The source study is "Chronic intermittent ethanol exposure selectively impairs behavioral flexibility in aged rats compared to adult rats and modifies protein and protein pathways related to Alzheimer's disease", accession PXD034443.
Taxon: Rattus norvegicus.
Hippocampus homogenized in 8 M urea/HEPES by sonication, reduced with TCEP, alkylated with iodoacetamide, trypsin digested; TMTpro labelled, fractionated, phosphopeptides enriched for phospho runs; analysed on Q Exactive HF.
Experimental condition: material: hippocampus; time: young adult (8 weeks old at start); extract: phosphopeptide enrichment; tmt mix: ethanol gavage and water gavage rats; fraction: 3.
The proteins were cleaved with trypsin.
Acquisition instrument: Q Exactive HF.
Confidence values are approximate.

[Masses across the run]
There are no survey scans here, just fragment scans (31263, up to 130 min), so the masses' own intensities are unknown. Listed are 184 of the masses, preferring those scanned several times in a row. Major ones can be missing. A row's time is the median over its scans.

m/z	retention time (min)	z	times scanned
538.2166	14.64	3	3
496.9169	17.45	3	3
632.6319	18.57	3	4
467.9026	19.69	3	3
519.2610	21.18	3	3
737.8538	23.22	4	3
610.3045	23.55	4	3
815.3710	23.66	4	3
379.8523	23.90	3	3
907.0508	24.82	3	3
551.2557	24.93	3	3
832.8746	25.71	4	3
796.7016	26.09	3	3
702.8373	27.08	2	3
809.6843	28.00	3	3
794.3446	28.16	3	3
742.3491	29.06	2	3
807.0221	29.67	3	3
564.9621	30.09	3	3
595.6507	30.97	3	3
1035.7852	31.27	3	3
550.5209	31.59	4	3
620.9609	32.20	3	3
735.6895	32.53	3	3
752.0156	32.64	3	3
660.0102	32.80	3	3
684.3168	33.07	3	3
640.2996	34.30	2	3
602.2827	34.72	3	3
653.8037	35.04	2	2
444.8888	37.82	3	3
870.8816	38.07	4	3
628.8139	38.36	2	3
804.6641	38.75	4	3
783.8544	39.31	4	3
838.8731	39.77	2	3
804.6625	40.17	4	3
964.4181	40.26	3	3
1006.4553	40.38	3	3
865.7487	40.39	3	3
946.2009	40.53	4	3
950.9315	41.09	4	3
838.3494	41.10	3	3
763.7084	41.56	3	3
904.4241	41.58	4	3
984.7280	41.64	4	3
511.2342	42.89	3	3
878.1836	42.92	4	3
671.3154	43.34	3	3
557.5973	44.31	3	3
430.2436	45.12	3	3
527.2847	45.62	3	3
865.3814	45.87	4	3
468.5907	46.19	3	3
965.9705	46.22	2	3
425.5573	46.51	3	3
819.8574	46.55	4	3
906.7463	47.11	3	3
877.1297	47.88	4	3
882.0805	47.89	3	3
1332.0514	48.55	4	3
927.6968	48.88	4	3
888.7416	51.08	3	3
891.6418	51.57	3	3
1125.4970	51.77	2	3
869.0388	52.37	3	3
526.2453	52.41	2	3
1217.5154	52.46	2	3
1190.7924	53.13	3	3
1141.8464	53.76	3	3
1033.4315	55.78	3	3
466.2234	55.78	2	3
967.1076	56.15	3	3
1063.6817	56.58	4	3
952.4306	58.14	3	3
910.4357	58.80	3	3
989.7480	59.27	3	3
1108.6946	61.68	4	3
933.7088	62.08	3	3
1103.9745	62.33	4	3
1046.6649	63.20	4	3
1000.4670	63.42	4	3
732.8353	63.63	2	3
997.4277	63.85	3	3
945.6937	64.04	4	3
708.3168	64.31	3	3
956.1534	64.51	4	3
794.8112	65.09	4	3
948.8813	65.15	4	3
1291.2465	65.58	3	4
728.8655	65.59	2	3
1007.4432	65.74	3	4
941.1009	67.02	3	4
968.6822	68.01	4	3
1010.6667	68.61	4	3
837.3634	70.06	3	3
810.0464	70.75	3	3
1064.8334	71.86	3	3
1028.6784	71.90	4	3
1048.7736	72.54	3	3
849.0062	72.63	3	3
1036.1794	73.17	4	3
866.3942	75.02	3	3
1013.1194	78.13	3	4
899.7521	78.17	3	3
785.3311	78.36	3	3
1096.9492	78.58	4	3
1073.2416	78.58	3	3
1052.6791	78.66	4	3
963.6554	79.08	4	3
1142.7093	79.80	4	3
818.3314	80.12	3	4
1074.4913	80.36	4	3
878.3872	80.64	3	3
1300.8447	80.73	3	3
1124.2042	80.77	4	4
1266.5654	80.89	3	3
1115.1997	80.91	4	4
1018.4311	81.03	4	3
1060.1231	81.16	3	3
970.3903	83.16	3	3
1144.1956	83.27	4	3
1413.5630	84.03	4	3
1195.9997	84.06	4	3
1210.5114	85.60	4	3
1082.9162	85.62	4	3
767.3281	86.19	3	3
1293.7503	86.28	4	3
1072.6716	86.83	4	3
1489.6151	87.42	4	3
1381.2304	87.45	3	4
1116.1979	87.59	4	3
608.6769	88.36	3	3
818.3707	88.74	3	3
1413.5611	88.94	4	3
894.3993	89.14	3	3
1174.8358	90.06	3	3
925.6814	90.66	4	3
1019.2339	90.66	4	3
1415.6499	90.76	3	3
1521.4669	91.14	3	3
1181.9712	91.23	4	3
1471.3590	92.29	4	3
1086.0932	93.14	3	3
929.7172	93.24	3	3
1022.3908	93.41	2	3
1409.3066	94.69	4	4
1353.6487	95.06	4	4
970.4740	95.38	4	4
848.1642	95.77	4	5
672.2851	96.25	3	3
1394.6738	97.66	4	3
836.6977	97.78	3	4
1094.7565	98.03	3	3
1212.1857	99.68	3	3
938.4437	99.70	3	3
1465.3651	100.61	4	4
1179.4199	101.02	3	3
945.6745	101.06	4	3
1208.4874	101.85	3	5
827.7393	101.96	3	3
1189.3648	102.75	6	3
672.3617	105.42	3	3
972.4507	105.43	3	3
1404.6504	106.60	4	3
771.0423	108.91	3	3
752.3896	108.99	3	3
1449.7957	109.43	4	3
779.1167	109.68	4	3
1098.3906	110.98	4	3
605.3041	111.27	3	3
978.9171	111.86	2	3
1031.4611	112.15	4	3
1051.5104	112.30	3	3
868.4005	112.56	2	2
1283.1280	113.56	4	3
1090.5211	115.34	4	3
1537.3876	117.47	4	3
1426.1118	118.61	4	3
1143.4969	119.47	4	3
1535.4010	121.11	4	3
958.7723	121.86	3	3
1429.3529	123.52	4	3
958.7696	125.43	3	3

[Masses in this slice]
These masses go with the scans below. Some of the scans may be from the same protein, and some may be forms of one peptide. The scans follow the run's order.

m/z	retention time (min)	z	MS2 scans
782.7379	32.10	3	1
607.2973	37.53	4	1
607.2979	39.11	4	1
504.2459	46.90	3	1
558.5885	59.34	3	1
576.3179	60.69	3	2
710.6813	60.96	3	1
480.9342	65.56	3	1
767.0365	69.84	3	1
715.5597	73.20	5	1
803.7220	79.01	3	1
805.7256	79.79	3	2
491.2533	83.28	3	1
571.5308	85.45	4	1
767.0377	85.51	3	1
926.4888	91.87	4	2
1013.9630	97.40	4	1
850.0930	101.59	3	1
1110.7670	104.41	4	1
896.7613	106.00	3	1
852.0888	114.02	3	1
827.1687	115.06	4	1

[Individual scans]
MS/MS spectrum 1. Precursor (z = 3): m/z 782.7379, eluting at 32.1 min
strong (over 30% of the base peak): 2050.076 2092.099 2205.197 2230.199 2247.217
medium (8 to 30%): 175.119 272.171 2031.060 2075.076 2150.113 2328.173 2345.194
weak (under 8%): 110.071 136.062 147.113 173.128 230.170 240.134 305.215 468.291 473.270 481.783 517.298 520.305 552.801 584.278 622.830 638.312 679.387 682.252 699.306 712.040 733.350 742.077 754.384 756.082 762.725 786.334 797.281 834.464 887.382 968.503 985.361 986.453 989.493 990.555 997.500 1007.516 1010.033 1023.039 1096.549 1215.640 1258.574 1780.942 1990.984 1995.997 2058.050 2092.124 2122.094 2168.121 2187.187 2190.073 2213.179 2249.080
Assignment: (+304.21)-GGTPAGSTRGS(+79.97)PTRPNPPVR, probability 0.70 / (+304.21)-GGTPAGS(+79.97)TRGSPTRPNPPVR, probability 0.10
From: Dihydropyrimidinase-related protein 3 (Dpysl3, Q62952)
Assigned peaks under the best match: {"y1": 175.119, "intact tag": 305.215, "y4": 468.291, "y9++": 517.298, "b3": 520.305, "y6": 679.387, "b11-H3PO4": 1215.640, "b16-H3PO4": 1780.942}

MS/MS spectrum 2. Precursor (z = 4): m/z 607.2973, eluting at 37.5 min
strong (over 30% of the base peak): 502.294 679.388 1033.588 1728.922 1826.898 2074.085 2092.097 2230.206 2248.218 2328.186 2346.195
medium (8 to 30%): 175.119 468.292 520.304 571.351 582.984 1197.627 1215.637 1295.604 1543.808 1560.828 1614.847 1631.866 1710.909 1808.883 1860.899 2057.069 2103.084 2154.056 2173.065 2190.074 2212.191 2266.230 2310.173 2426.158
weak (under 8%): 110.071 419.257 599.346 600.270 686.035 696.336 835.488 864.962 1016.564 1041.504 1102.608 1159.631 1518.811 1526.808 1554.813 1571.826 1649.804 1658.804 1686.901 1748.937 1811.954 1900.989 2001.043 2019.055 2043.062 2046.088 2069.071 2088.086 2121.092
Assignment: (+304.21)-GGT(+79.97)PAGSTRGS(+79.97)PTRPNPPVR, probability 0.95
From: Dihydropyrimidinase-related protein 3 (Dpysl3, Q62952)
Assigned peaks: {"y1": 175.119, "b2": 419.257, "y4": 468.292, "b3-H3PO4": 502.294, "b4-H3PO4": 599.346, "b3": 600.270, "y6": 679.388, "y7": 835.488, "y17-H3PO4++": 864.962, "y9-NH3": 1016.564, "y9": 1033.588, "y10-H3PO4": 1102.608, "y11-H3PO4": 1159.631, "b11-H3PO4": 1295.604, "y15-H3PO4": 1560.828, "y16-H3PO4": 1631.866, "b14-H3PO4": 1649.804, "y15": 1658.804, "y17-H3PO4": 1728.922, "y17-H2O": 1808.883, "y17": 1826.898, "b16-H3PO4": 1860.899, "b19-H3PO4": 2154.056, "precursor": 2426.158}

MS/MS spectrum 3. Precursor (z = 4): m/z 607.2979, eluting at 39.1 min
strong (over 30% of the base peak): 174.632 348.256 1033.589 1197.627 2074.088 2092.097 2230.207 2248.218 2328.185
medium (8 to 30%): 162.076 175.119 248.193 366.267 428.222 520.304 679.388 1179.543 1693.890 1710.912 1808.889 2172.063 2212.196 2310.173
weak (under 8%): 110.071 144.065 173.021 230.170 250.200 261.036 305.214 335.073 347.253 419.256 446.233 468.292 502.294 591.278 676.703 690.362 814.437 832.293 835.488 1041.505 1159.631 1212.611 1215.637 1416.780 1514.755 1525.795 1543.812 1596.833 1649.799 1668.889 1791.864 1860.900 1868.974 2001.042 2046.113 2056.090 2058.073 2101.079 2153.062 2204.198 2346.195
The same precursor as scan 2, but 2 min later. A modification may sit on another residue here, which would move the fragments between the two sites. The peaks in common include scan 2's b2, y1, y4, y6, y7 and y9.
Assignment: (+304.21)-GGTPAGS(+79.97)TRGS(+79.97)PTRPNPPVR, probability 0.80
From: Dihydropyrimidinase-related protein 3 (Dpysl3, Q62952), if the peptide is right
Assigned peaks: {"y1": 175.119, "intact tag": 305.214, "b2": 419.256, "y4": 468.292, "b3-H2O": 502.294, "b3": 520.304, "y6": 679.388, "b7-H3PO4": 814.437, "y7": 835.488, "y9": 1033.589, "y11-H3PO4": 1159.631, "y13-H3PO4": 1416.780, "y13": 1514.755, "b14-H3PO4": 1649.799, "y17-H3PO4": 1808.889, "b16-H3PO4": 1860.900}

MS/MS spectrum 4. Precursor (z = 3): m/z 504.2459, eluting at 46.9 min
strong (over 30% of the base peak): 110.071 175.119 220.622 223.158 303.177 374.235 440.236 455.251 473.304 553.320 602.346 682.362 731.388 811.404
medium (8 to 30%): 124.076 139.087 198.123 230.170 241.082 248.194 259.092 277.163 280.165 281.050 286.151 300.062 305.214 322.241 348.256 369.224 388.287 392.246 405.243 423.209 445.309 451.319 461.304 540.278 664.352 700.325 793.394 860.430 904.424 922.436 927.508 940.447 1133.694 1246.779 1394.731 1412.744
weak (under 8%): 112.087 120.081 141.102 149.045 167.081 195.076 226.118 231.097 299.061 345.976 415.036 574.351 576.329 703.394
Assignment: (+304.21)-S(+79.97)VEEELHQR, probability 0.99
From: Mitogen-activated protein kinase kinase kinase kinase 3 (Map4k3, Q924I2)
Assigned peaks: {"imm H": 110.071, "imm R-NH3": 112.087, "y1": 175.119, "y3++": 220.622, "int(EE-CO)": 231.097, "int(EE-H2O)": 241.082, "int(EE)": 259.092, "y4++": 277.163, "y2-NH3": 286.151, "y2": 303.177, "intact tag": 305.214, "y3-NH3": 423.209, "y3": 440.236, "b2-H3PO4": 473.304, "y4": 553.320, "b3-H3PO4": 602.346, "y5-H2O": 664.352, "y5": 682.362, "b3": 700.325, "b4-H3PO4": 731.388, "y6-H2O": 793.394, "y6": 811.404, "b5-H3PO4": 860.430, "y7-H2O": 922.436, "y7": 940.447}

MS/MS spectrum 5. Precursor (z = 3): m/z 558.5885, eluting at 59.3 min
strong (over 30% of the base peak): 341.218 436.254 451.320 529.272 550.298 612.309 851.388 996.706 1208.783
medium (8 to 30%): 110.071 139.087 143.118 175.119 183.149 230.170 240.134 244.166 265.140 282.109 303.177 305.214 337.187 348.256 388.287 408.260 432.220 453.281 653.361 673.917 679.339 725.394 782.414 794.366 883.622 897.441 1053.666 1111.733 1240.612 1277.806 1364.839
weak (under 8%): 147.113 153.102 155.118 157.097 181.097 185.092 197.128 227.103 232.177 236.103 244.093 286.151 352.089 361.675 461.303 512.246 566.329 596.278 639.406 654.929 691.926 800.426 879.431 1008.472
Assignment: (+304.21)-MNEDGLT(+79.97)PEQR, probability 0.99
From: Visinin-like protein 1 (Vsnl1, P62762)
Assigned peaks: {"y1": 175.119, "int(PE)": 227.103, "int(NE)": 244.093, "y4++": 265.140, "y2-NH3": 286.151, "y2": 303.177, "intact tag": 305.214, "a1": 408.260, "y3": 432.220, "b1": 436.254, "y4-NH3": 512.246, "y4": 529.272, "b2": 550.298, "y5-H3PO4": 612.309, "b3": 679.339, "y6-H3PO4": 725.394, "y7-H3PO4": 782.414, "b4": 794.366, "b5": 851.388, "y8-H3PO4": 897.441}

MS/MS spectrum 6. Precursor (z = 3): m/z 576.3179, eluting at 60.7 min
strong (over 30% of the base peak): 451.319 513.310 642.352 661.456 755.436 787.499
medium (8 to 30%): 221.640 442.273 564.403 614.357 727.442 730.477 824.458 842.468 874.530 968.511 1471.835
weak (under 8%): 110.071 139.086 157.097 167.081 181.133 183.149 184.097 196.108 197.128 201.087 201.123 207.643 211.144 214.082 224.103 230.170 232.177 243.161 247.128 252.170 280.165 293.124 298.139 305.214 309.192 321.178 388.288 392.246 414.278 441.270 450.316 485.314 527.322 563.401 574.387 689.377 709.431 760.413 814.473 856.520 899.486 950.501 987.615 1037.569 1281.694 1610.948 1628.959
Assignment: (+304.21)-HAELSGS(+79.97)PLK(+304.21), probability 0.99
From: Metastasis associated 1 family, member 3 (Mta3, A0A0G2JTK6)
Assigned peaks: {"imm H": 110.071, "int(PL-CO)": 183.149, "int(AE)": 201.087, "int(LS)": 201.123, "int(PL)": 211.144, "b1++": 221.640, "intact tag": 305.214, "a1": 414.278, "b1": 442.273, "y1": 451.319, "a2": 485.314, "b2": 513.310, "y2": 564.403, "a3": 614.357, "b3": 642.352, "y3": 661.456, "a4": 727.442, "y4-H3PO4": 730.477, "b4": 755.436, "y5-H3PO4": 787.499, "a5": 814.473, "b5-H2O": 824.458, "b5": 842.468, "y6-H3PO4": 874.530, "b6": 899.486, "b7-H3PO4": 968.511, "y7-H3PO4": 987.615}

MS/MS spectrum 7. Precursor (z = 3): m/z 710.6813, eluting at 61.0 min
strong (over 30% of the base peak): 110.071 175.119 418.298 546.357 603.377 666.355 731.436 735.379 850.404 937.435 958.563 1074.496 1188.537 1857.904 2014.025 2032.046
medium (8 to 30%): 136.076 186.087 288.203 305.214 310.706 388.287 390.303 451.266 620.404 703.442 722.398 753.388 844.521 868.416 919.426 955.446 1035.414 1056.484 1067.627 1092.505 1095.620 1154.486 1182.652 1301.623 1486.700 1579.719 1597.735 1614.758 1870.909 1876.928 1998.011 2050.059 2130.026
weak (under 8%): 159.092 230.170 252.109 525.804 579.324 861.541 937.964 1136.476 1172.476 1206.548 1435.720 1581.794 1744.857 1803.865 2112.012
Assignment: (+304.21)-IQGQLNHSDS(+79.97)SQYIR, probability 0.90 / (+304.21)-IQGQLNHS(+79.97)DSSQYIR, probability 0.05
From: Ecotropic viral integration site 5-like (Evi5l, A0A0G2K1A4)
Assigned peaks under the best match: {"imm H": 110.071, "imm Y": 136.076, "y1": 175.119, "int(QG)": 186.087, "int(NH)": 252.109, "y2": 288.203, "intact tag": 305.214, "a1": 390.303, "b1": 418.298, "y3": 451.266, "b2": 546.357, "y4": 579.324, "b3": 603.377, "y5": 666.355, "a4": 703.442, "b4": 731.436, "y6-H3PO4": 735.379, "b5": 844.521, "y7-H3PO4": 850.404, "y8-H3PO4": 937.435, "b6": 958.563, "y8": 1035.414, "a7": 1067.627, "y9-H3PO4": 1074.496, "b7": 1095.620, "y9": 1172.476, "b8": 1182.652, "y10-H3PO4": 1188.537, "y11-H3PO4": 1301.623, "y13-H3PO4": 1486.700, "b12-H3PO4": 1581.794, "y14-H3PO4": 1614.758, "b13-H3PO4": 1744.857, "precursor": 2130.026}

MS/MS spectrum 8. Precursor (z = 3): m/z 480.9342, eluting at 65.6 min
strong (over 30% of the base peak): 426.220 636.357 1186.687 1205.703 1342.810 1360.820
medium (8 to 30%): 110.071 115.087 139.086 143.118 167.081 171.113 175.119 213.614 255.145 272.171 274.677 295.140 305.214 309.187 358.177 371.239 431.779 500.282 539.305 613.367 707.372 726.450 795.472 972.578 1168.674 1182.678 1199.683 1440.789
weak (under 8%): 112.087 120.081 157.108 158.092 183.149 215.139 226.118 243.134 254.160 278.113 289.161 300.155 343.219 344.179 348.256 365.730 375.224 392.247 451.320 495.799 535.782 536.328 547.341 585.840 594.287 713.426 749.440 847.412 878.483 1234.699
Assignment: (+304.21)-SRS(+79.97)LLEVPR, probability 0.99
From: Pleckstrin homology domain containing A7 (Plekha7, A0A8I6A1V7)
Assigned peaks: {"imm R-NH3": 112.087, "y1-H2O": 157.108, "y1-NH3": 158.092, "y1": 175.119, "y2-H2O": 254.160, "y2-NH3": 255.145, "y2": 272.171, "b2++": 274.677, "intact tag": 305.214, "b3-H3PO4++": 309.187, "b3++": 358.177, "b4-H3PO4++": 365.730, "y3": 371.239, "b1": 392.247, "y4": 500.282, "b6++": 535.782, "b7-H3PO4++": 536.328, "y5": 613.367, "y6": 726.450, "y7-H3PO4": 795.472, "b6-H3PO4": 972.578, "precursor": 1440.789}

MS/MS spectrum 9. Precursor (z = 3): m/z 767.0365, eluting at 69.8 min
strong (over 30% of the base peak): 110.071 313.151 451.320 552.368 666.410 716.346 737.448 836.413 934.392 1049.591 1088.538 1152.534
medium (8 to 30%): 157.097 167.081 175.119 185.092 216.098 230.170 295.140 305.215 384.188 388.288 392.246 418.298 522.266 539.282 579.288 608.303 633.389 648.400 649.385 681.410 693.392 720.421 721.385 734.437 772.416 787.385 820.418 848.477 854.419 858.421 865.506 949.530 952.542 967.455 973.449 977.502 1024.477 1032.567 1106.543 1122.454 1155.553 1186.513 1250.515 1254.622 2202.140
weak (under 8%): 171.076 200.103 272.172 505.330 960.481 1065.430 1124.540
Assignment: (+304.21)-SM(+15.99)S(+79.97)LDMGQPSQANTK(+304.21), probability 0.99
From: Neurofibromin (Nf1, P97526)
Assigned peaks: {"int(PS-CO)": 157.097, "int(PS-H2O)": 167.081, "int(PS)": 185.092, "int(QA)": 200.103, "int(SQ)": 216.098, "int(QPS-H2O)": 295.140, "intact tag": 305.215, "int(QPS)": 313.151, "int(PSQA)": 384.188, "b1": 392.246, "y1": 451.320, "b2": 539.282, "y2": 552.368, "b3-H3PO4": 608.303, "y3-H2O": 648.400, "y3-NH3": 649.385, "y3": 666.410, "y4-NH3": 720.421, "b4-H3PO4": 721.385, "y4": 737.448, "b5-H3PO4": 836.413, "y5-NH3": 848.477, "y5": 865.506, "b5": 934.392, "y6": 952.542, "b6-H3PO4": 967.455, "b7-H3PO4": 1024.477, "y7-NH3": 1032.567, "y7": 1049.591, "b6": 1065.430, "b7": 1122.454, "b8-H3PO4": 1152.534, "b8-CH4SO": 1186.513, "b8": 1250.515}

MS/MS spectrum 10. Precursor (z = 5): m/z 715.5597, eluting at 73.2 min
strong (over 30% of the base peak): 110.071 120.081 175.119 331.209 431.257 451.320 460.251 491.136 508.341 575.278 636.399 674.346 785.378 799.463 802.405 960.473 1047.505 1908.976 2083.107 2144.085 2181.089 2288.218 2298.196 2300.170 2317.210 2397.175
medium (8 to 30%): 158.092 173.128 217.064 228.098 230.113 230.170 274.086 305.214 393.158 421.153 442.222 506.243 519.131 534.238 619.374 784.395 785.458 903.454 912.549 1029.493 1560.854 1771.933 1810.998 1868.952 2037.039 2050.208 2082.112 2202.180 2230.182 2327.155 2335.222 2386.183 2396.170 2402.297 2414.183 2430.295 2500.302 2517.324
Assignment: (+304.21)-GS(+79.97)PTRPNPPVRNLHQSGFSLSGTQVDEGVR, probability 0.90
From: Dihydropyrimidinase-related protein 3 (Dpysl3, Q62952)
Assigned peaks: {"imm H": 110.071, "imm F": 120.081, "y1-NH3": 158.092, "y1": 175.119, "int(TQ)": 230.113, "intact tag": 305.214, "y3": 331.209, "b2-H3PO4": 431.257, "b5++": 442.222, "y4": 460.251, "y5": 575.278, "y6": 674.346, "y7-H2O": 784.395, "y7-NH3": 785.378, "b5-H3PO4": 785.458, "y7": 802.405, "y8": 903.454, "y9": 960.473, "y10-H2O": 1029.493, "y10": 1047.505, "b17-H3PO4": 2082.112, "b17-H3PO4 13C": 2083.107, "b18": 2327.155, "b19-NH3": 2397.175, "b19": 2414.183}

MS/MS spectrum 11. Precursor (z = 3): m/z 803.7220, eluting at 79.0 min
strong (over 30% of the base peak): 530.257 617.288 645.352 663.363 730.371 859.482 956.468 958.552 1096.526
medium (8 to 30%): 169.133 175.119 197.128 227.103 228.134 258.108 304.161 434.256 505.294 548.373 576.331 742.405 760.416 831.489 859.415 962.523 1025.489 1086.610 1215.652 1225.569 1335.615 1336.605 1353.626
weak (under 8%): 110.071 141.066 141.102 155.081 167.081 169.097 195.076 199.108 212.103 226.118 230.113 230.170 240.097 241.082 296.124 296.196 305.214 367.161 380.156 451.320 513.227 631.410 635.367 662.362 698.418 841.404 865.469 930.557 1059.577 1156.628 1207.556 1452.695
Assignment: (+304.21)-EAASPVVQEAS(+79.97)PELSPEER, probability 0.99
From: Cholesin (Chlsn, Q5I0E3)
Assigned peaks: {"int(PV-CO)": 169.133, "y1": 175.119, "int(PV)": 197.128, "int(PE-CO)": 199.108, "int(AAS-H2O)": 212.103, "int(PE)": 227.103, "int(VQ)": 228.134, "int(AAS)": 230.113, "int(QE-H2O)": 240.097, "int(QE)": 258.108, "int(PVV)": 296.196, "y2": 304.161, "intact tag": 305.214, "b1": 434.256, "b2": 505.294, "y4-NH3": 513.227, "y4": 530.257, "b3": 576.331, "y5": 617.288, "a4": 635.367, "b4-H2O": 645.352, "b4": 663.363, "y6": 730.371, "b5-H2O": 742.405, "b5": 760.416, "a6": 831.489, "y7-H2O": 841.404, "y7": 859.415, "b6": 859.482, "a7": 930.557, "y8": 956.468, "b7": 958.552, "y9-H3PO4": 1025.489, "b8": 1086.610, "y10-H3PO4": 1096.526, "b9": 1215.652, "y11-H3PO4": 1225.569, "y12-H3PO4": 1353.626, "y13-H3PO4": 1452.695}

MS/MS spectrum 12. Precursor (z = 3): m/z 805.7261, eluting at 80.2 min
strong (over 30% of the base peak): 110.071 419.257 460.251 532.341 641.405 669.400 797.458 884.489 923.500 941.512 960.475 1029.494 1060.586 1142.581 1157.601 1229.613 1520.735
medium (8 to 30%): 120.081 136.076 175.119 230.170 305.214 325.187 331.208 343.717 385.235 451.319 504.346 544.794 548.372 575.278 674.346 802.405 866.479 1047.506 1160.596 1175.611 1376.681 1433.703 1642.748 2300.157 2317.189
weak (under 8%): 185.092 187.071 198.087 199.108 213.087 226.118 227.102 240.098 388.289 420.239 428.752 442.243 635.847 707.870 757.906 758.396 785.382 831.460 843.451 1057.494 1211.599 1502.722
Against scan 10, the neutral mass is about 1158.61 Da lighter. Shared peaks include scan 10's y1, y3, y4, y5, y6, y7, y9 and y10.
Assignment: (+304.21)-NLHQSGFS(+79.97)LSGTQVDEGVR, probability 0.75 / (+304.21)-NLHQSGFSLS(+79.97)GTQVDEGVR, probability 0.25
From: Dihydropyrimidinase-related protein 3 (Dpysl3, Q62952)
Assigned peaks under the best match: {"imm H": 110.071, "imm F": 120.081, "y1": 175.119, "int(EG)": 187.071, "intact tag": 305.214, "y3": 331.208, "b1": 419.257, "y4-H2O": 442.243, "y4": 460.251, "a2": 504.346, "b2": 532.341, "b7++": 544.794, "y5": 575.278, "b9-H3PO4++": 635.847, "a3": 641.405, "b3": 669.400, "y6": 674.346, "b11-H3PO4++": 707.870, "b12-H3PO4++": 758.396, "y7-NH3": 785.382, "b4": 797.458, "y7": 802.405, "b5-H2O": 866.479, "b5": 884.489, "b6-H2O": 923.500, "b6": 941.512, "y9": 960.475, "y10-H2O": 1029.494, "y10": 1047.506, "y11-H2O": 1142.581, "b8-H3PO4": 1157.601, "y11": 1160.596, "y12-H3PO4": 1229.613, "y13-H3PO4": 1376.681, "y14-H3PO4": 1433.703, "y15-H3PO4": 1520.735}

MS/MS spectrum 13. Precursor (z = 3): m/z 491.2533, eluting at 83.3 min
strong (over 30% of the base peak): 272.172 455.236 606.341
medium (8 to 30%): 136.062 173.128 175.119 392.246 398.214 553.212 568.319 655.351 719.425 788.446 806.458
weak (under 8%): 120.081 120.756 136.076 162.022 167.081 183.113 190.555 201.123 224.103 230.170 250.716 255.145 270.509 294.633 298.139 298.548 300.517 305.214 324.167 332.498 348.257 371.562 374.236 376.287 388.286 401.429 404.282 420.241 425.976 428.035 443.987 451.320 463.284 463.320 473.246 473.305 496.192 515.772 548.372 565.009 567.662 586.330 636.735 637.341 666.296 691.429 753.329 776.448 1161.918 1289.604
Assignment: (+304.21)-SVDISLGGS(+79.97)PR, probability 0.99
From: Pleckstrin homology domain containing A7 (Plekha7, A0A8I6A1V7)
Assigned peaks: {"int(IS-CO)": 173.128, "y1": 175.119, "int(IS-H2O)": 183.113, "int(IS)": 201.123, "y2-NH3": 255.145, "y2": 272.172, "intact tag": 305.214, "b1": 392.246, "y4-H3PO4": 398.214, "y5-H3PO4": 455.236, "a2": 463.320, "b2-H2O": 473.305, "y4": 496.192, "y5": 553.212, "y6-H3PO4": 568.319, "b3": 606.341, "y7-H3PO4": 655.351, "y6": 666.296, "a4": 691.429, "b4": 719.425, "y7": 753.329, "b5-H2O": 788.446, "b5": 806.458}

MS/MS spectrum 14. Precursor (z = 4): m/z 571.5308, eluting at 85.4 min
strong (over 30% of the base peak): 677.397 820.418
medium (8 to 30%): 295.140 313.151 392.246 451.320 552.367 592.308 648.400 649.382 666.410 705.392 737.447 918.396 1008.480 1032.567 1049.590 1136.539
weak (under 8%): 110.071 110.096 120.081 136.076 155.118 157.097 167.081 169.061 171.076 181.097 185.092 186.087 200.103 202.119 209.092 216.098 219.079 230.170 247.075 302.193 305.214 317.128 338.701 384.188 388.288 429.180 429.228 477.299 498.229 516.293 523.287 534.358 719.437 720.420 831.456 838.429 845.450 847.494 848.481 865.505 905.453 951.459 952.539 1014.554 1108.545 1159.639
Compared with scan 9, this peptide measures about 15.99 Da lighter. Recurring here: that scan's b1, y1, y2, y3, y4, y5, y6 and y7. Shifted by that mass: that scan's b2 to 523.287, b5 to 918.396.
Assignment: (+304.21)-SMS(+79.97)LDMGQPSQANTK(+304.21), probability 0.99
From: Neurofibromin (Nf1, P97526)
Assigned peaks: {"int(PS-CO)": 157.097, "int(PS-H2O)": 167.081, "int(PS)": 185.092, "int(GQ)": 186.087, "int(QA)": 200.103, "int(SQ)": 216.098, "int(DM-CO)": 219.079, "int(DM)": 247.075, "int(QPS-H2O)": 295.140, "intact tag": 305.214, "int(QPS)": 313.151, "int(MGQ)": 317.128, "int(PSQA)": 384.188, "b1": 392.246, "y1": 451.320, "int(PSQAN)": 498.229, "y7-H2O++": 516.293, "b2": 523.287, "y2-H2O": 534.358, "y2": 552.367, "b3-H3PO4": 592.308, "y3-H2O": 648.400, "y3-NH3": 649.382, "y3": 666.410, "b4-H3PO4": 705.392, "y4-H2O": 719.437, "y4-NH3": 720.420, "y4": 737.447, "b5-H3PO4": 820.418, "y5-H2O": 847.494, "y5-NH3": 848.481, "y5": 865.505, "b5": 918.396, "b6-H3PO4": 951.459, "y6": 952.539, "b7-H3PO4": 1008.480, "y7-NH3": 1032.567, "y7": 1049.590, "b8-H3PO4": 1136.539, "y8-H2O": 1159.639}

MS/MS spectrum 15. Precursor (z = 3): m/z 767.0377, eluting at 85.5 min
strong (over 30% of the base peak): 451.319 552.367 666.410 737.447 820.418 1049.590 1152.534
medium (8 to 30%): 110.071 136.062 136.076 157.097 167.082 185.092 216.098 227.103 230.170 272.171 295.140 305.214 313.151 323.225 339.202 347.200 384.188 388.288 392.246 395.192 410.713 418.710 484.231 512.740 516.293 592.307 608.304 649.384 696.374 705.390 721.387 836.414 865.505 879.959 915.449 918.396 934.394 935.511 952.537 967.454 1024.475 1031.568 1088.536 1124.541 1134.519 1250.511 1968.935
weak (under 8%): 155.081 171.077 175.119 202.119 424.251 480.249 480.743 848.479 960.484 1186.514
The same precursor as scan 9, but 16 min later. A modification may sit on another residue here, which would move the fragments between the two sites. Shared peaks include that scan's b8, y1, y2, y3, y4, y5, y6 and y7.
Assignment: (+304.21)-SMS(+79.97)LDM(+15.99)GQPSQANTK(+304.21), probability 0.55 / (+304.21)-SM(+15.99)S(+79.97)LDMGQPSQANTK(+304.21), probability 0.40
From: Neurofibromin (Nf1, P97526)
Assigned peaks under the best match: {"int(PS-CO)": 157.097, "int(PS-H2O)": 167.082, "int(PS)": 185.092, "int(SQ)": 216.098, "int(QPS-H2O)": 295.140, "intact tag": 305.214, "int(QPS)": 313.151, "int(PSQA)": 384.188, "b1": 392.246, "y5-H2O++": 424.251, "y1": 451.319, "y7-H2O++": 516.293, "y2": 552.367, "b3-H3PO4": 592.307, "y3-NH3": 649.384, "y3": 666.410, "b4-H3PO4": 705.390, "y4": 737.447, "b5-H3PO4": 820.418, "y5-NH3": 848.479, "y5": 865.505, "b5": 918.396, "y6-NH3": 935.511, "y6": 952.537, "b6-H3PO4": 967.454, "b7-H3PO4": 1024.475, "y7": 1049.590, "b8-H3PO4": 1152.534, "b8-CH4SO": 1186.514, "b8": 1250.511}

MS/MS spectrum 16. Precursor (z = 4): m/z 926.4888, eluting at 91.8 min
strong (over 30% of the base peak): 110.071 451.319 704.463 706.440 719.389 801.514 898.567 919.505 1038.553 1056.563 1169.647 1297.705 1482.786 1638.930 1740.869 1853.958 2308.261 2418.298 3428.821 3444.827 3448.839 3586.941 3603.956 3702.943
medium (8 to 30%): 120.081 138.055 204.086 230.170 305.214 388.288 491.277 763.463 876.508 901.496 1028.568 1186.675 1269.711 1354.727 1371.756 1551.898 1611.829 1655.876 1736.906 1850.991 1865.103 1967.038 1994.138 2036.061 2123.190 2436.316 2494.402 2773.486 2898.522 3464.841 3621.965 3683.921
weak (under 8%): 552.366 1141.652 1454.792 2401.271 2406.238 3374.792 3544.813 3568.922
Assignment: (+304.21)-EGLDISHLQGQEELLSSQEK(+304.21)S(+79.97)PGTK(+304.21), probability 0.80 / (+304.21)-EGLDISHLQGQEELLSS(+79.97)QEK(+304.21)SPGTK(+304.21), probability 0.15
From: Solute carrier family 12 member 2 (Slc12a2, E9PTX9)
Assigned peaks under the best match: {"imm H": 110.071, "intact tag": 305.214, "y1": 451.319, "b2": 491.277, "y2": 552.366, "y4": 706.440, "b4": 719.389, "y11-H3PO4++": 876.508, "b6-H2O": 901.496, "b6": 919.505, "a7": 1028.568, "b7-H2O": 1038.553, "b7": 1056.563, "a8": 1141.652, "b8": 1169.647, "a9": 1269.711, "b9": 1297.705, "b10": 1354.727, "a11": 1454.792, "b11": 1482.786, "y9-H3PO4": 1551.898, "b12": 1611.829, "y10-H3PO4": 1638.930, "y10": 1736.906, "b13": 1740.869, "b14": 1853.958, "y12-H3PO4": 1865.103, "b15": 1967.038, "y13-H3PO4": 1994.138, "b16-H2O": 2036.061, "y14-H3PO4": 2123.190, "y16-H3PO4": 2308.261, "y16": 2406.238, "y17-H3PO4": 2436.316, "y20-H3PO4": 2773.486, "precursor": 3702.943}

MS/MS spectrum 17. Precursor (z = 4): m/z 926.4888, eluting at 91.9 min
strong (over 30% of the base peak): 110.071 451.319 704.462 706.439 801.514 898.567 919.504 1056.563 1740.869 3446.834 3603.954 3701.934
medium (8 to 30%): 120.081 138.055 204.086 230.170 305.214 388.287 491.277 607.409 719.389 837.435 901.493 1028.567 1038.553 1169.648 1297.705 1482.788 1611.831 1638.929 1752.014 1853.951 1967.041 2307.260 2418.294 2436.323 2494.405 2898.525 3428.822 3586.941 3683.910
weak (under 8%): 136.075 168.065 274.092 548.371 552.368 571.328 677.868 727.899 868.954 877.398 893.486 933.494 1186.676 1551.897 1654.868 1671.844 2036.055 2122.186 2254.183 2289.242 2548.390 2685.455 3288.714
Assignment: (+304.21)-EGLDISHLQGQEELLSSQEK(+304.21)S(+79.97)PGTK(+304.21), probability 0.75 / (+304.21)-EGLDISHLQGQEELLSS(+79.97)QEK(+304.21)SPGTK(+304.21), probability 0.20
From: Solute carrier family 12 member 2 (Slc12a2, E9PTX9)
Assigned peaks under the best match: {"imm H": 110.071, "intact tag": 305.214, "y1": 451.319, "b2": 491.277, "y2": 552.368, "b10++": 677.868, "y4": 706.439, "b4": 719.389, "y10++": 868.954, "b6-H2O": 901.493, "b6": 919.504, "a7": 1028.567, "b7-H2O": 1038.553, "b7": 1056.563, "b8": 1169.648, "b9": 1297.705, "b11": 1482.788, "y9-H3PO4": 1551.897, "b12": 1611.831, "y10-H3PO4": 1638.929, "b13": 1740.869, "y11-H3PO4": 1752.014, "b14": 1853.951, "b15": 1967.041, "b16-H2O": 2036.055, "y17-H3PO4": 2436.323}

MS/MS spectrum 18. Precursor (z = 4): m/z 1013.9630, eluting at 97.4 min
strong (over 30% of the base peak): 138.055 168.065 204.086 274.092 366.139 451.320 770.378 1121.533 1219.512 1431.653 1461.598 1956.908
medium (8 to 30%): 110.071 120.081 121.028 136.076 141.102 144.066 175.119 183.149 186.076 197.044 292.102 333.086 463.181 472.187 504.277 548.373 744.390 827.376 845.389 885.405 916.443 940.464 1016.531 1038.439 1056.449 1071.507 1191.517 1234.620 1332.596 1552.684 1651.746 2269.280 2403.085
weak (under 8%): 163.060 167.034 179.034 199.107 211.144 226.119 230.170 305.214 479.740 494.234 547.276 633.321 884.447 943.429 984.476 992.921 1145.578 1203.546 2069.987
Assignment: (+304.21)-SS(+79.97)C(+57.02)HSLYLYGVGC(+57.02)DLPASGNVTQMSVDHEESLR, probability 0.50 / (+304.21)-S(+79.97)SC(+57.02)HSLYLYGVGC(+57.02)DLPASGNVTQMSVDHEESLR, probability 0.40 / (+304.21)-SSC(+57.02)HS(+79.97)LYLYGVGC(+57.02)DLPASGNVTQMSVDHEESLR, probability 0.05
From: Neurofibromin (Nf1, P97526)
Assigned peaks under the best match: {"imm H": 110.071, "imm Y": 136.076, "y1": 175.119, "intact tag": 305.214, "int(GC(+57.02)D)": 333.086, "b5-H2O++": 463.181, "b5++": 472.187, "b6-H3PO4++": 479.740, "y4": 504.277, "y5": 633.321, "y6": 770.378, "b5-H3PO4": 845.389, "y7": 885.405, "b14-H3PO4++": 943.429, "y8": 984.476, "b6-H2O": 1038.439, "b6": 1056.449, "y9": 1071.507, "b7-H3PO4": 1121.533, "a7": 1191.517, "b7": 1219.512, "b8-H3PO4": 1234.620, "b8": 1332.596, "y12": 1431.653, "b10": 1552.684, "b11": 1651.746, "y18": 1956.908, "y19": 2069.987}

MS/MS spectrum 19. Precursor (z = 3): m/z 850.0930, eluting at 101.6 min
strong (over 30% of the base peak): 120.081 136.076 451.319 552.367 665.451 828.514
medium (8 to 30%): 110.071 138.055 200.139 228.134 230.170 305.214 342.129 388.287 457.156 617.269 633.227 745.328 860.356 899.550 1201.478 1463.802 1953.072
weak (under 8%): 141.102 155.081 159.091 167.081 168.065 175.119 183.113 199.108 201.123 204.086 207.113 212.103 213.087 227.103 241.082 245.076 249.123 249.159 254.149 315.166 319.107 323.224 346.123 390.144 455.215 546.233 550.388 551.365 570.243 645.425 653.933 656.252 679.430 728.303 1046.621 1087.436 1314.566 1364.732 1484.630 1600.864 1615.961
Assignment: NISC(+57.02)AAQDPEDLSTFAYITK(+304.21), probability 0.99
From: Isoform 3 of Ankyrin repeat and sterile alpha motif domain-containing protein 1B (Anks1b, P0C6S7-3) (or a close relative)
Assigned peaks: {"imm F": 120.081, "imm Y": 136.076, "int(IS-H2O)": 183.113, "int(PE-CO)": 199.108, "a2": 200.139, "int(IS)": 201.123, "int(DP)": 213.087, "int(PE)": 227.103, "b2": 228.134, "int(ED)": 245.076, "int(TF)": 249.123, "intact tag": 305.214, "b3": 315.166, "int(SC(+57.02)A)": 319.107, "int(DPE)": 342.129, "int(SC(+57.02)AA)": 390.144, "y1": 451.319, "int(PEDL)": 455.215, "int(DPED)": 457.156, "b5": 546.233, "y2": 552.367, "b6": 617.269, "y3": 665.451, "b7-NH3": 728.303, "b7": 745.328, "y4": 828.514, "b8": 860.356, "y5": 899.550, "y6": 1046.621, "b11": 1201.478, "b12": 1314.566, "b14-H2O": 1484.630}

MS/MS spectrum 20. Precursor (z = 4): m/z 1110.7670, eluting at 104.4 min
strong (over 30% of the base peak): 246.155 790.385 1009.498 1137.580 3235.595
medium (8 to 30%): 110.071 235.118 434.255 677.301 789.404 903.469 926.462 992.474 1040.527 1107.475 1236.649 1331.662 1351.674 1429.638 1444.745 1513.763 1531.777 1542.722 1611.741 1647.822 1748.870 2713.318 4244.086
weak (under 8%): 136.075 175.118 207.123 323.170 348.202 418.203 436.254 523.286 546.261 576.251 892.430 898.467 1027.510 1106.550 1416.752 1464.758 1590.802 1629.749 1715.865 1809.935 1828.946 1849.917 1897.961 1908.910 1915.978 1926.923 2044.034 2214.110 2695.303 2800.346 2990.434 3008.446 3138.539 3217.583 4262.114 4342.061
Assignment: (+304.21)-EPSGNHT(+79.97)PPQLSPSLSQSTYTTGGS(+79.97)LDVPHIIMQGDAR, probability 0.98
From: Isoform 3 of Ankyrin repeat and sterile alpha motif domain-containing protein 1B (Anks1b, P0C6S7-3) (or a close relative)
Assigned peaks: {"imm H": 110.071, "imm Y": 136.075, "y1": 175.118, "int(PH-CO)": 207.123, "int(PH)": 235.118, "y2": 246.155, "int(PPQ)": 323.170, "int(PHI)": 348.202, "y4": 418.203, "b1": 434.255, "int(PPQL)": 436.254, "int(PPQLS)": 523.286, "y5": 546.261, "y6": 677.301, "b5": 789.404, "y7": 790.385, "a6": 898.467, "y8": 903.469, "b6": 926.462, "b7-H3PO4": 1009.498, "y9": 1040.527, "b8-H3PO4": 1106.550, "b7": 1107.475, "y10": 1137.580, "y11": 1236.649, "b10-H3PO4": 1331.662, "y12": 1351.674, "b10": 1429.638, "b11-H3PO4": 1444.745, "y13": 1464.758, "b12-H3PO4": 1531.777, "b11": 1542.722, "y15-H3PO4": 1590.802, "b12-H2O": 1611.741, "b12": 1629.749, "y16-H3PO4": 1647.822, "b14-H3PO4": 1715.865, "y17-H3PO4": 1748.870, "b15-H3PO4": 1828.946, "y18-H3PO4": 1849.917, "b15-H2O": 1908.910, "b16-H3PO4": 1915.978, "b15": 1926.923, "b17-H3PO4": 2044.034, "y26-H3PO4": 2713.318, "y27-H3PO4": 2800.346, "y30-H3PO4": 3138.539, "y31-H3PO4": 3235.595}

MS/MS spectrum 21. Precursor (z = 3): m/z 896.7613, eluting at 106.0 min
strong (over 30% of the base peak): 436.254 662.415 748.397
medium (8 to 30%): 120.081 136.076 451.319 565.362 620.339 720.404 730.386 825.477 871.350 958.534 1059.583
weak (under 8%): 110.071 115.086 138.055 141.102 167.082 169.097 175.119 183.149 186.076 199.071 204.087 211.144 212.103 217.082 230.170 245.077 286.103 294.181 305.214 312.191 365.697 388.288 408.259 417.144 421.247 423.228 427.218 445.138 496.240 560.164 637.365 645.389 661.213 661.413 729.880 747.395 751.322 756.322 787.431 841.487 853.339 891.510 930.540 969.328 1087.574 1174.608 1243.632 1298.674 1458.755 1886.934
Assignment: (+304.21)-MPSQPLTDS(+79.97)MEDFYPNK(+304.21), probability 0.99
From: Leucine rich repeats and calponin homology domain containing 2 (Lrch2, A0ABK0L7Y2)
Assigned peaks: {"imm F": 120.081, "imm Y": 136.076, "int(PL-CO)": 183.149, "int(TD-H2O)": 199.071, "int(PL)": 211.144, "int(PN)": 212.103, "int(TD)": 217.082, "int(ED)": 245.077, "int(PLT-H2O)": 294.181, "intact tag": 305.214, "int(PLT)": 312.191, "a1": 408.259, "int(PLTD)": 427.218, "b1": 436.254, "y1": 451.319, "y2": 565.362, "b3": 620.339, "y3-NH3": 645.389, "y3": 662.415, "a4": 720.404, "b4-H2O": 730.386, "b4": 748.397, "y4": 825.477, "a6": 930.540, "b6": 958.534, "b7": 1059.583, "y6": 1087.574, "b8": 1174.608, "b9-H3PO4": 1243.632}

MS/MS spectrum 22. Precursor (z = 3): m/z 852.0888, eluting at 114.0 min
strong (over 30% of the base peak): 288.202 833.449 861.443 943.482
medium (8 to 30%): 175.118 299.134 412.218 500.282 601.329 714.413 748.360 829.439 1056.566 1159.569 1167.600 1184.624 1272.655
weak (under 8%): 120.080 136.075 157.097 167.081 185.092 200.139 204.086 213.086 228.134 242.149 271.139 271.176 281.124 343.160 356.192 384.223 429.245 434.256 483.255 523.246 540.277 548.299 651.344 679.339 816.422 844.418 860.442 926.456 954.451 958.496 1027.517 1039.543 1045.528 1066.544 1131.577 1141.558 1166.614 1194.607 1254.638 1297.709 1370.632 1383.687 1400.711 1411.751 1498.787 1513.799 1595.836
Assignment: (+304.21)-ENMS(+79.97)LPSNLQLNDLTPDIR, probability 0.99
From: Transmembrane protein 25 (Tmem25, A0A8L2Q9Y5)
Assigned peaks: {"int(PS-CO)": 157.097, "int(PS-H2O)": 167.081, "y1": 175.118, "int(PS)": 185.092, "int(NL-CO)": 200.139, "int(PD)": 213.086, "int(NL)": 228.134, "int(LQ)": 242.149, "y2-NH3": 271.176, "int(PSN-H2O)": 281.124, "y2": 288.202, "int(PSN)": 299.134, "int(LND)": 343.160, "int(NLQ)": 356.192, "int(LPSN)": 412.218, "b1": 434.256, "y4-NH3": 483.255, "y4": 500.282, "int(PSNLQ)": 540.277, "b2": 548.299, "y5": 601.329, "a3": 651.344, "b3": 679.339, "y6": 714.413, "b4-H3PO4": 748.360, "y7": 829.439, "b5-H3PO4": 861.443, "y8-NH3": 926.456, "y8": 943.482, "b6-H3PO4": 958.496, "y9-NH3": 1039.543, "b7-H3PO4": 1045.528, "y9": 1056.566, "b8-H3PO4": 1159.569, "y10-H2O": 1166.614, "y10-NH3": 1167.600, "y10": 1184.624, "b9-H3PO4": 1272.655, "y11": 1297.709, "b9": 1370.632, "b10-H3PO4": 1400.711, "y12": 1411.751, "y13": 1498.787, "b11-H3PO4": 1513.799, "y14": 1595.836}

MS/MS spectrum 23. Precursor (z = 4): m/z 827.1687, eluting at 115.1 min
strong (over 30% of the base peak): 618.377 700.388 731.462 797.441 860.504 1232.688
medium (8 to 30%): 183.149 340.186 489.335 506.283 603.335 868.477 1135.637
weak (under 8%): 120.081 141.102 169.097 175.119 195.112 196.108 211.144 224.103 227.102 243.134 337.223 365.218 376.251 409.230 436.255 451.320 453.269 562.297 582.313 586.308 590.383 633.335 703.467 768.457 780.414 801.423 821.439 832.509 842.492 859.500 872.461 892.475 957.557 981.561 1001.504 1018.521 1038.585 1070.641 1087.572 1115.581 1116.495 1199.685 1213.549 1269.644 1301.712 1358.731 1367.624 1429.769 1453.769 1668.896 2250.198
Assignment: (+304.21)-ALELEPLELEGS(+79.97)LAGS(+79.97)PPGLAPPPPPHR, probability 0.99
From: Proline-rich protein 7 (Prr7, P0C6T3)
Assigned peaks: {"int(AP-CO)": 141.102, "int(AP)": 169.097, "y1": 175.119, "int(PL-CO)": 183.149, "int(PP)": 195.112, "int(PL)": 211.144, "int(EP)": 227.102, "int(LE)": 243.134, "int(LEP)": 340.186, "int(PPGL)": 365.218, "b1": 376.251, "y3": 409.230, "int(PPGLA)": 436.255, "int(LEPL)": 453.269, "b2": 489.335, "y4": 506.283, "int(PLELE)": 582.313, "y5-NH3": 586.308, "a3": 590.383, "y5": 603.335, "b3": 618.377, "y6": 700.388, "a4": 703.467, "b4": 731.462, "y7-NH3": 780.414, "y7": 797.441, "a5": 832.509, "b5-H2O": 842.492, "b5": 860.504, "y8": 868.477, "b6": 957.557, "y9": 981.561, "y10": 1038.585, "b7": 1070.641, "y11": 1135.637, "b8": 1199.685, "y12": 1232.688, "y13-H3PO4": 1301.712, "y14-H3PO4": 1358.731, "y15-H3PO4": 1429.769}

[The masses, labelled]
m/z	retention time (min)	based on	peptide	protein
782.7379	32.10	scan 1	(+304.21)-GGTPAGSTRGS(+79.97)PTRPNPPVR (site uncertain)	Dpysl3
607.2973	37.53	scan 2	(+304.21)-GGT(+79.97)PAGSTRGS(+79.97)PTRPNPPVR	Dpysl3
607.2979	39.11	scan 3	(+304.21)-GGTPAGS(+79.97)TRGS(+79.97)PTRPNPPVR (uncertain)	Dpysl3, if the peptide is right
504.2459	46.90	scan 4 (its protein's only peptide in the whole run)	(+304.21)-S(+79.97)VEEELHQR	Map4k3 (rests on one peptide)
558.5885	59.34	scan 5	(+304.21)-MNEDGLT(+79.97)PEQR	Vsnl1
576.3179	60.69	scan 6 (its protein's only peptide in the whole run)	(+304.21)-HAELSGS(+79.97)PLK(+304.21)	Mta3 (rests on one peptide)
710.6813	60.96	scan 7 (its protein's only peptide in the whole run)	(+304.21)-IQGQLNHSDS(+79.97)SQYIR (site uncertain)	Evi5l (rests on one peptide)
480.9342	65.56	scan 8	(+304.21)-SRS(+79.97)LLEVPR	Plekha7
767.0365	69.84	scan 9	(+304.21)-SM(+15.99)S(+79.97)LDMGQPSQANTK(+304.21)	Nf1
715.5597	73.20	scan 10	(+304.21)-GS(+79.97)PTRPNPPVRNLHQSGFSLSGTQVDEGVR	Dpysl3
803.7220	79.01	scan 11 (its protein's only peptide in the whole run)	(+304.21)-EAASPVVQEAS(+79.97)PELSPEER	Chlsn (rests on one peptide)
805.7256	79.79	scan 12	(+304.21)-NLHQSGFS(+79.97)LSGTQVDEGVR (site uncertain)	Dpysl3
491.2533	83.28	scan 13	(+304.21)-SVDISLGGS(+79.97)PR	Plekha7
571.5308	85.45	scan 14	(+304.21)-SMS(+79.97)LDMGQPSQANTK(+304.21)	Nf1
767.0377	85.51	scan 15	(+304.21)-SMS(+79.97)LDM(+15.99)GQPSQANTK(+304.21) (site uncertain)	Nf1
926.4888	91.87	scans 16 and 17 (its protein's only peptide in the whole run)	(+304.21)-EGLDISHLQGQEELLSSQEK(+304.21)S(+79.97)PGTK(+304.21) (site uncertain)	Slc12a2 (rests on one peptide)
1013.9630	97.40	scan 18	(+304.21)-SS(+79.97)C(+57.02)HSLYLYGVGC(+57.02)DLPASGNVTQMSVDHEESLR (site uncertain)	Nf1
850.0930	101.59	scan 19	NISC(+57.02)AAQDPEDLSTFAYITK(+304.21)	Anks1b (or a close relative)
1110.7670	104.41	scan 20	(+304.21)-EPSGNHT(+79.97)PPQLSPSLSQSTYTTGGS(+79.97)LDVPHIIMQGDAR	Anks1b (or a close relative)
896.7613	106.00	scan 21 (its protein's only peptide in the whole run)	(+304.21)-MPSQPLTDS(+79.97)MEDFYPNK(+304.21)	Lrch2 (rests on one peptide)
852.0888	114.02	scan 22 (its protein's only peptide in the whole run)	(+304.21)-ENMS(+79.97)LPSNLQLNDLTPDIR	Tmem25 (rests on one peptide)
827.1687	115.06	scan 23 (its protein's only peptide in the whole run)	(+304.21)-ALELEPLELEGS(+79.97)LAGS(+79.97)PPGLAPPPPPHR	Prr7 (rests on one peptide)

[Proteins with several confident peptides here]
- Scans 1, 2, 10 and 12: 3 peptides of Dihydropyrimidinase-related protein 3 (Dpysl3, Q62952). These scans cover residues 512-550 of its 570 residues. Scan 3 may belong here too.
- Scans 8 and 13: 2 peptides of Pleckstrin homology domain containing A7 (Plekha7, A0A8I6A1V7). These scans cover residues 503-511 and 553-563 of its 1311 residues.
- Scans 9, 14, 15 and 18: 2 peptides of Neurofibromin (Nf1, P97526). These scans cover residues 620-652 and 2502-2516 of its 2820 residues.
- Scans 19 and 20: 2 peptides of Isoform 3 of Ankyrin repeat and sterile alpha motif domain-containing protein 1B (Anks1b, P0C6S7-3). These scans cover residues 189-226 and 382-401 of its 510 residues. Each could also come from a close relative.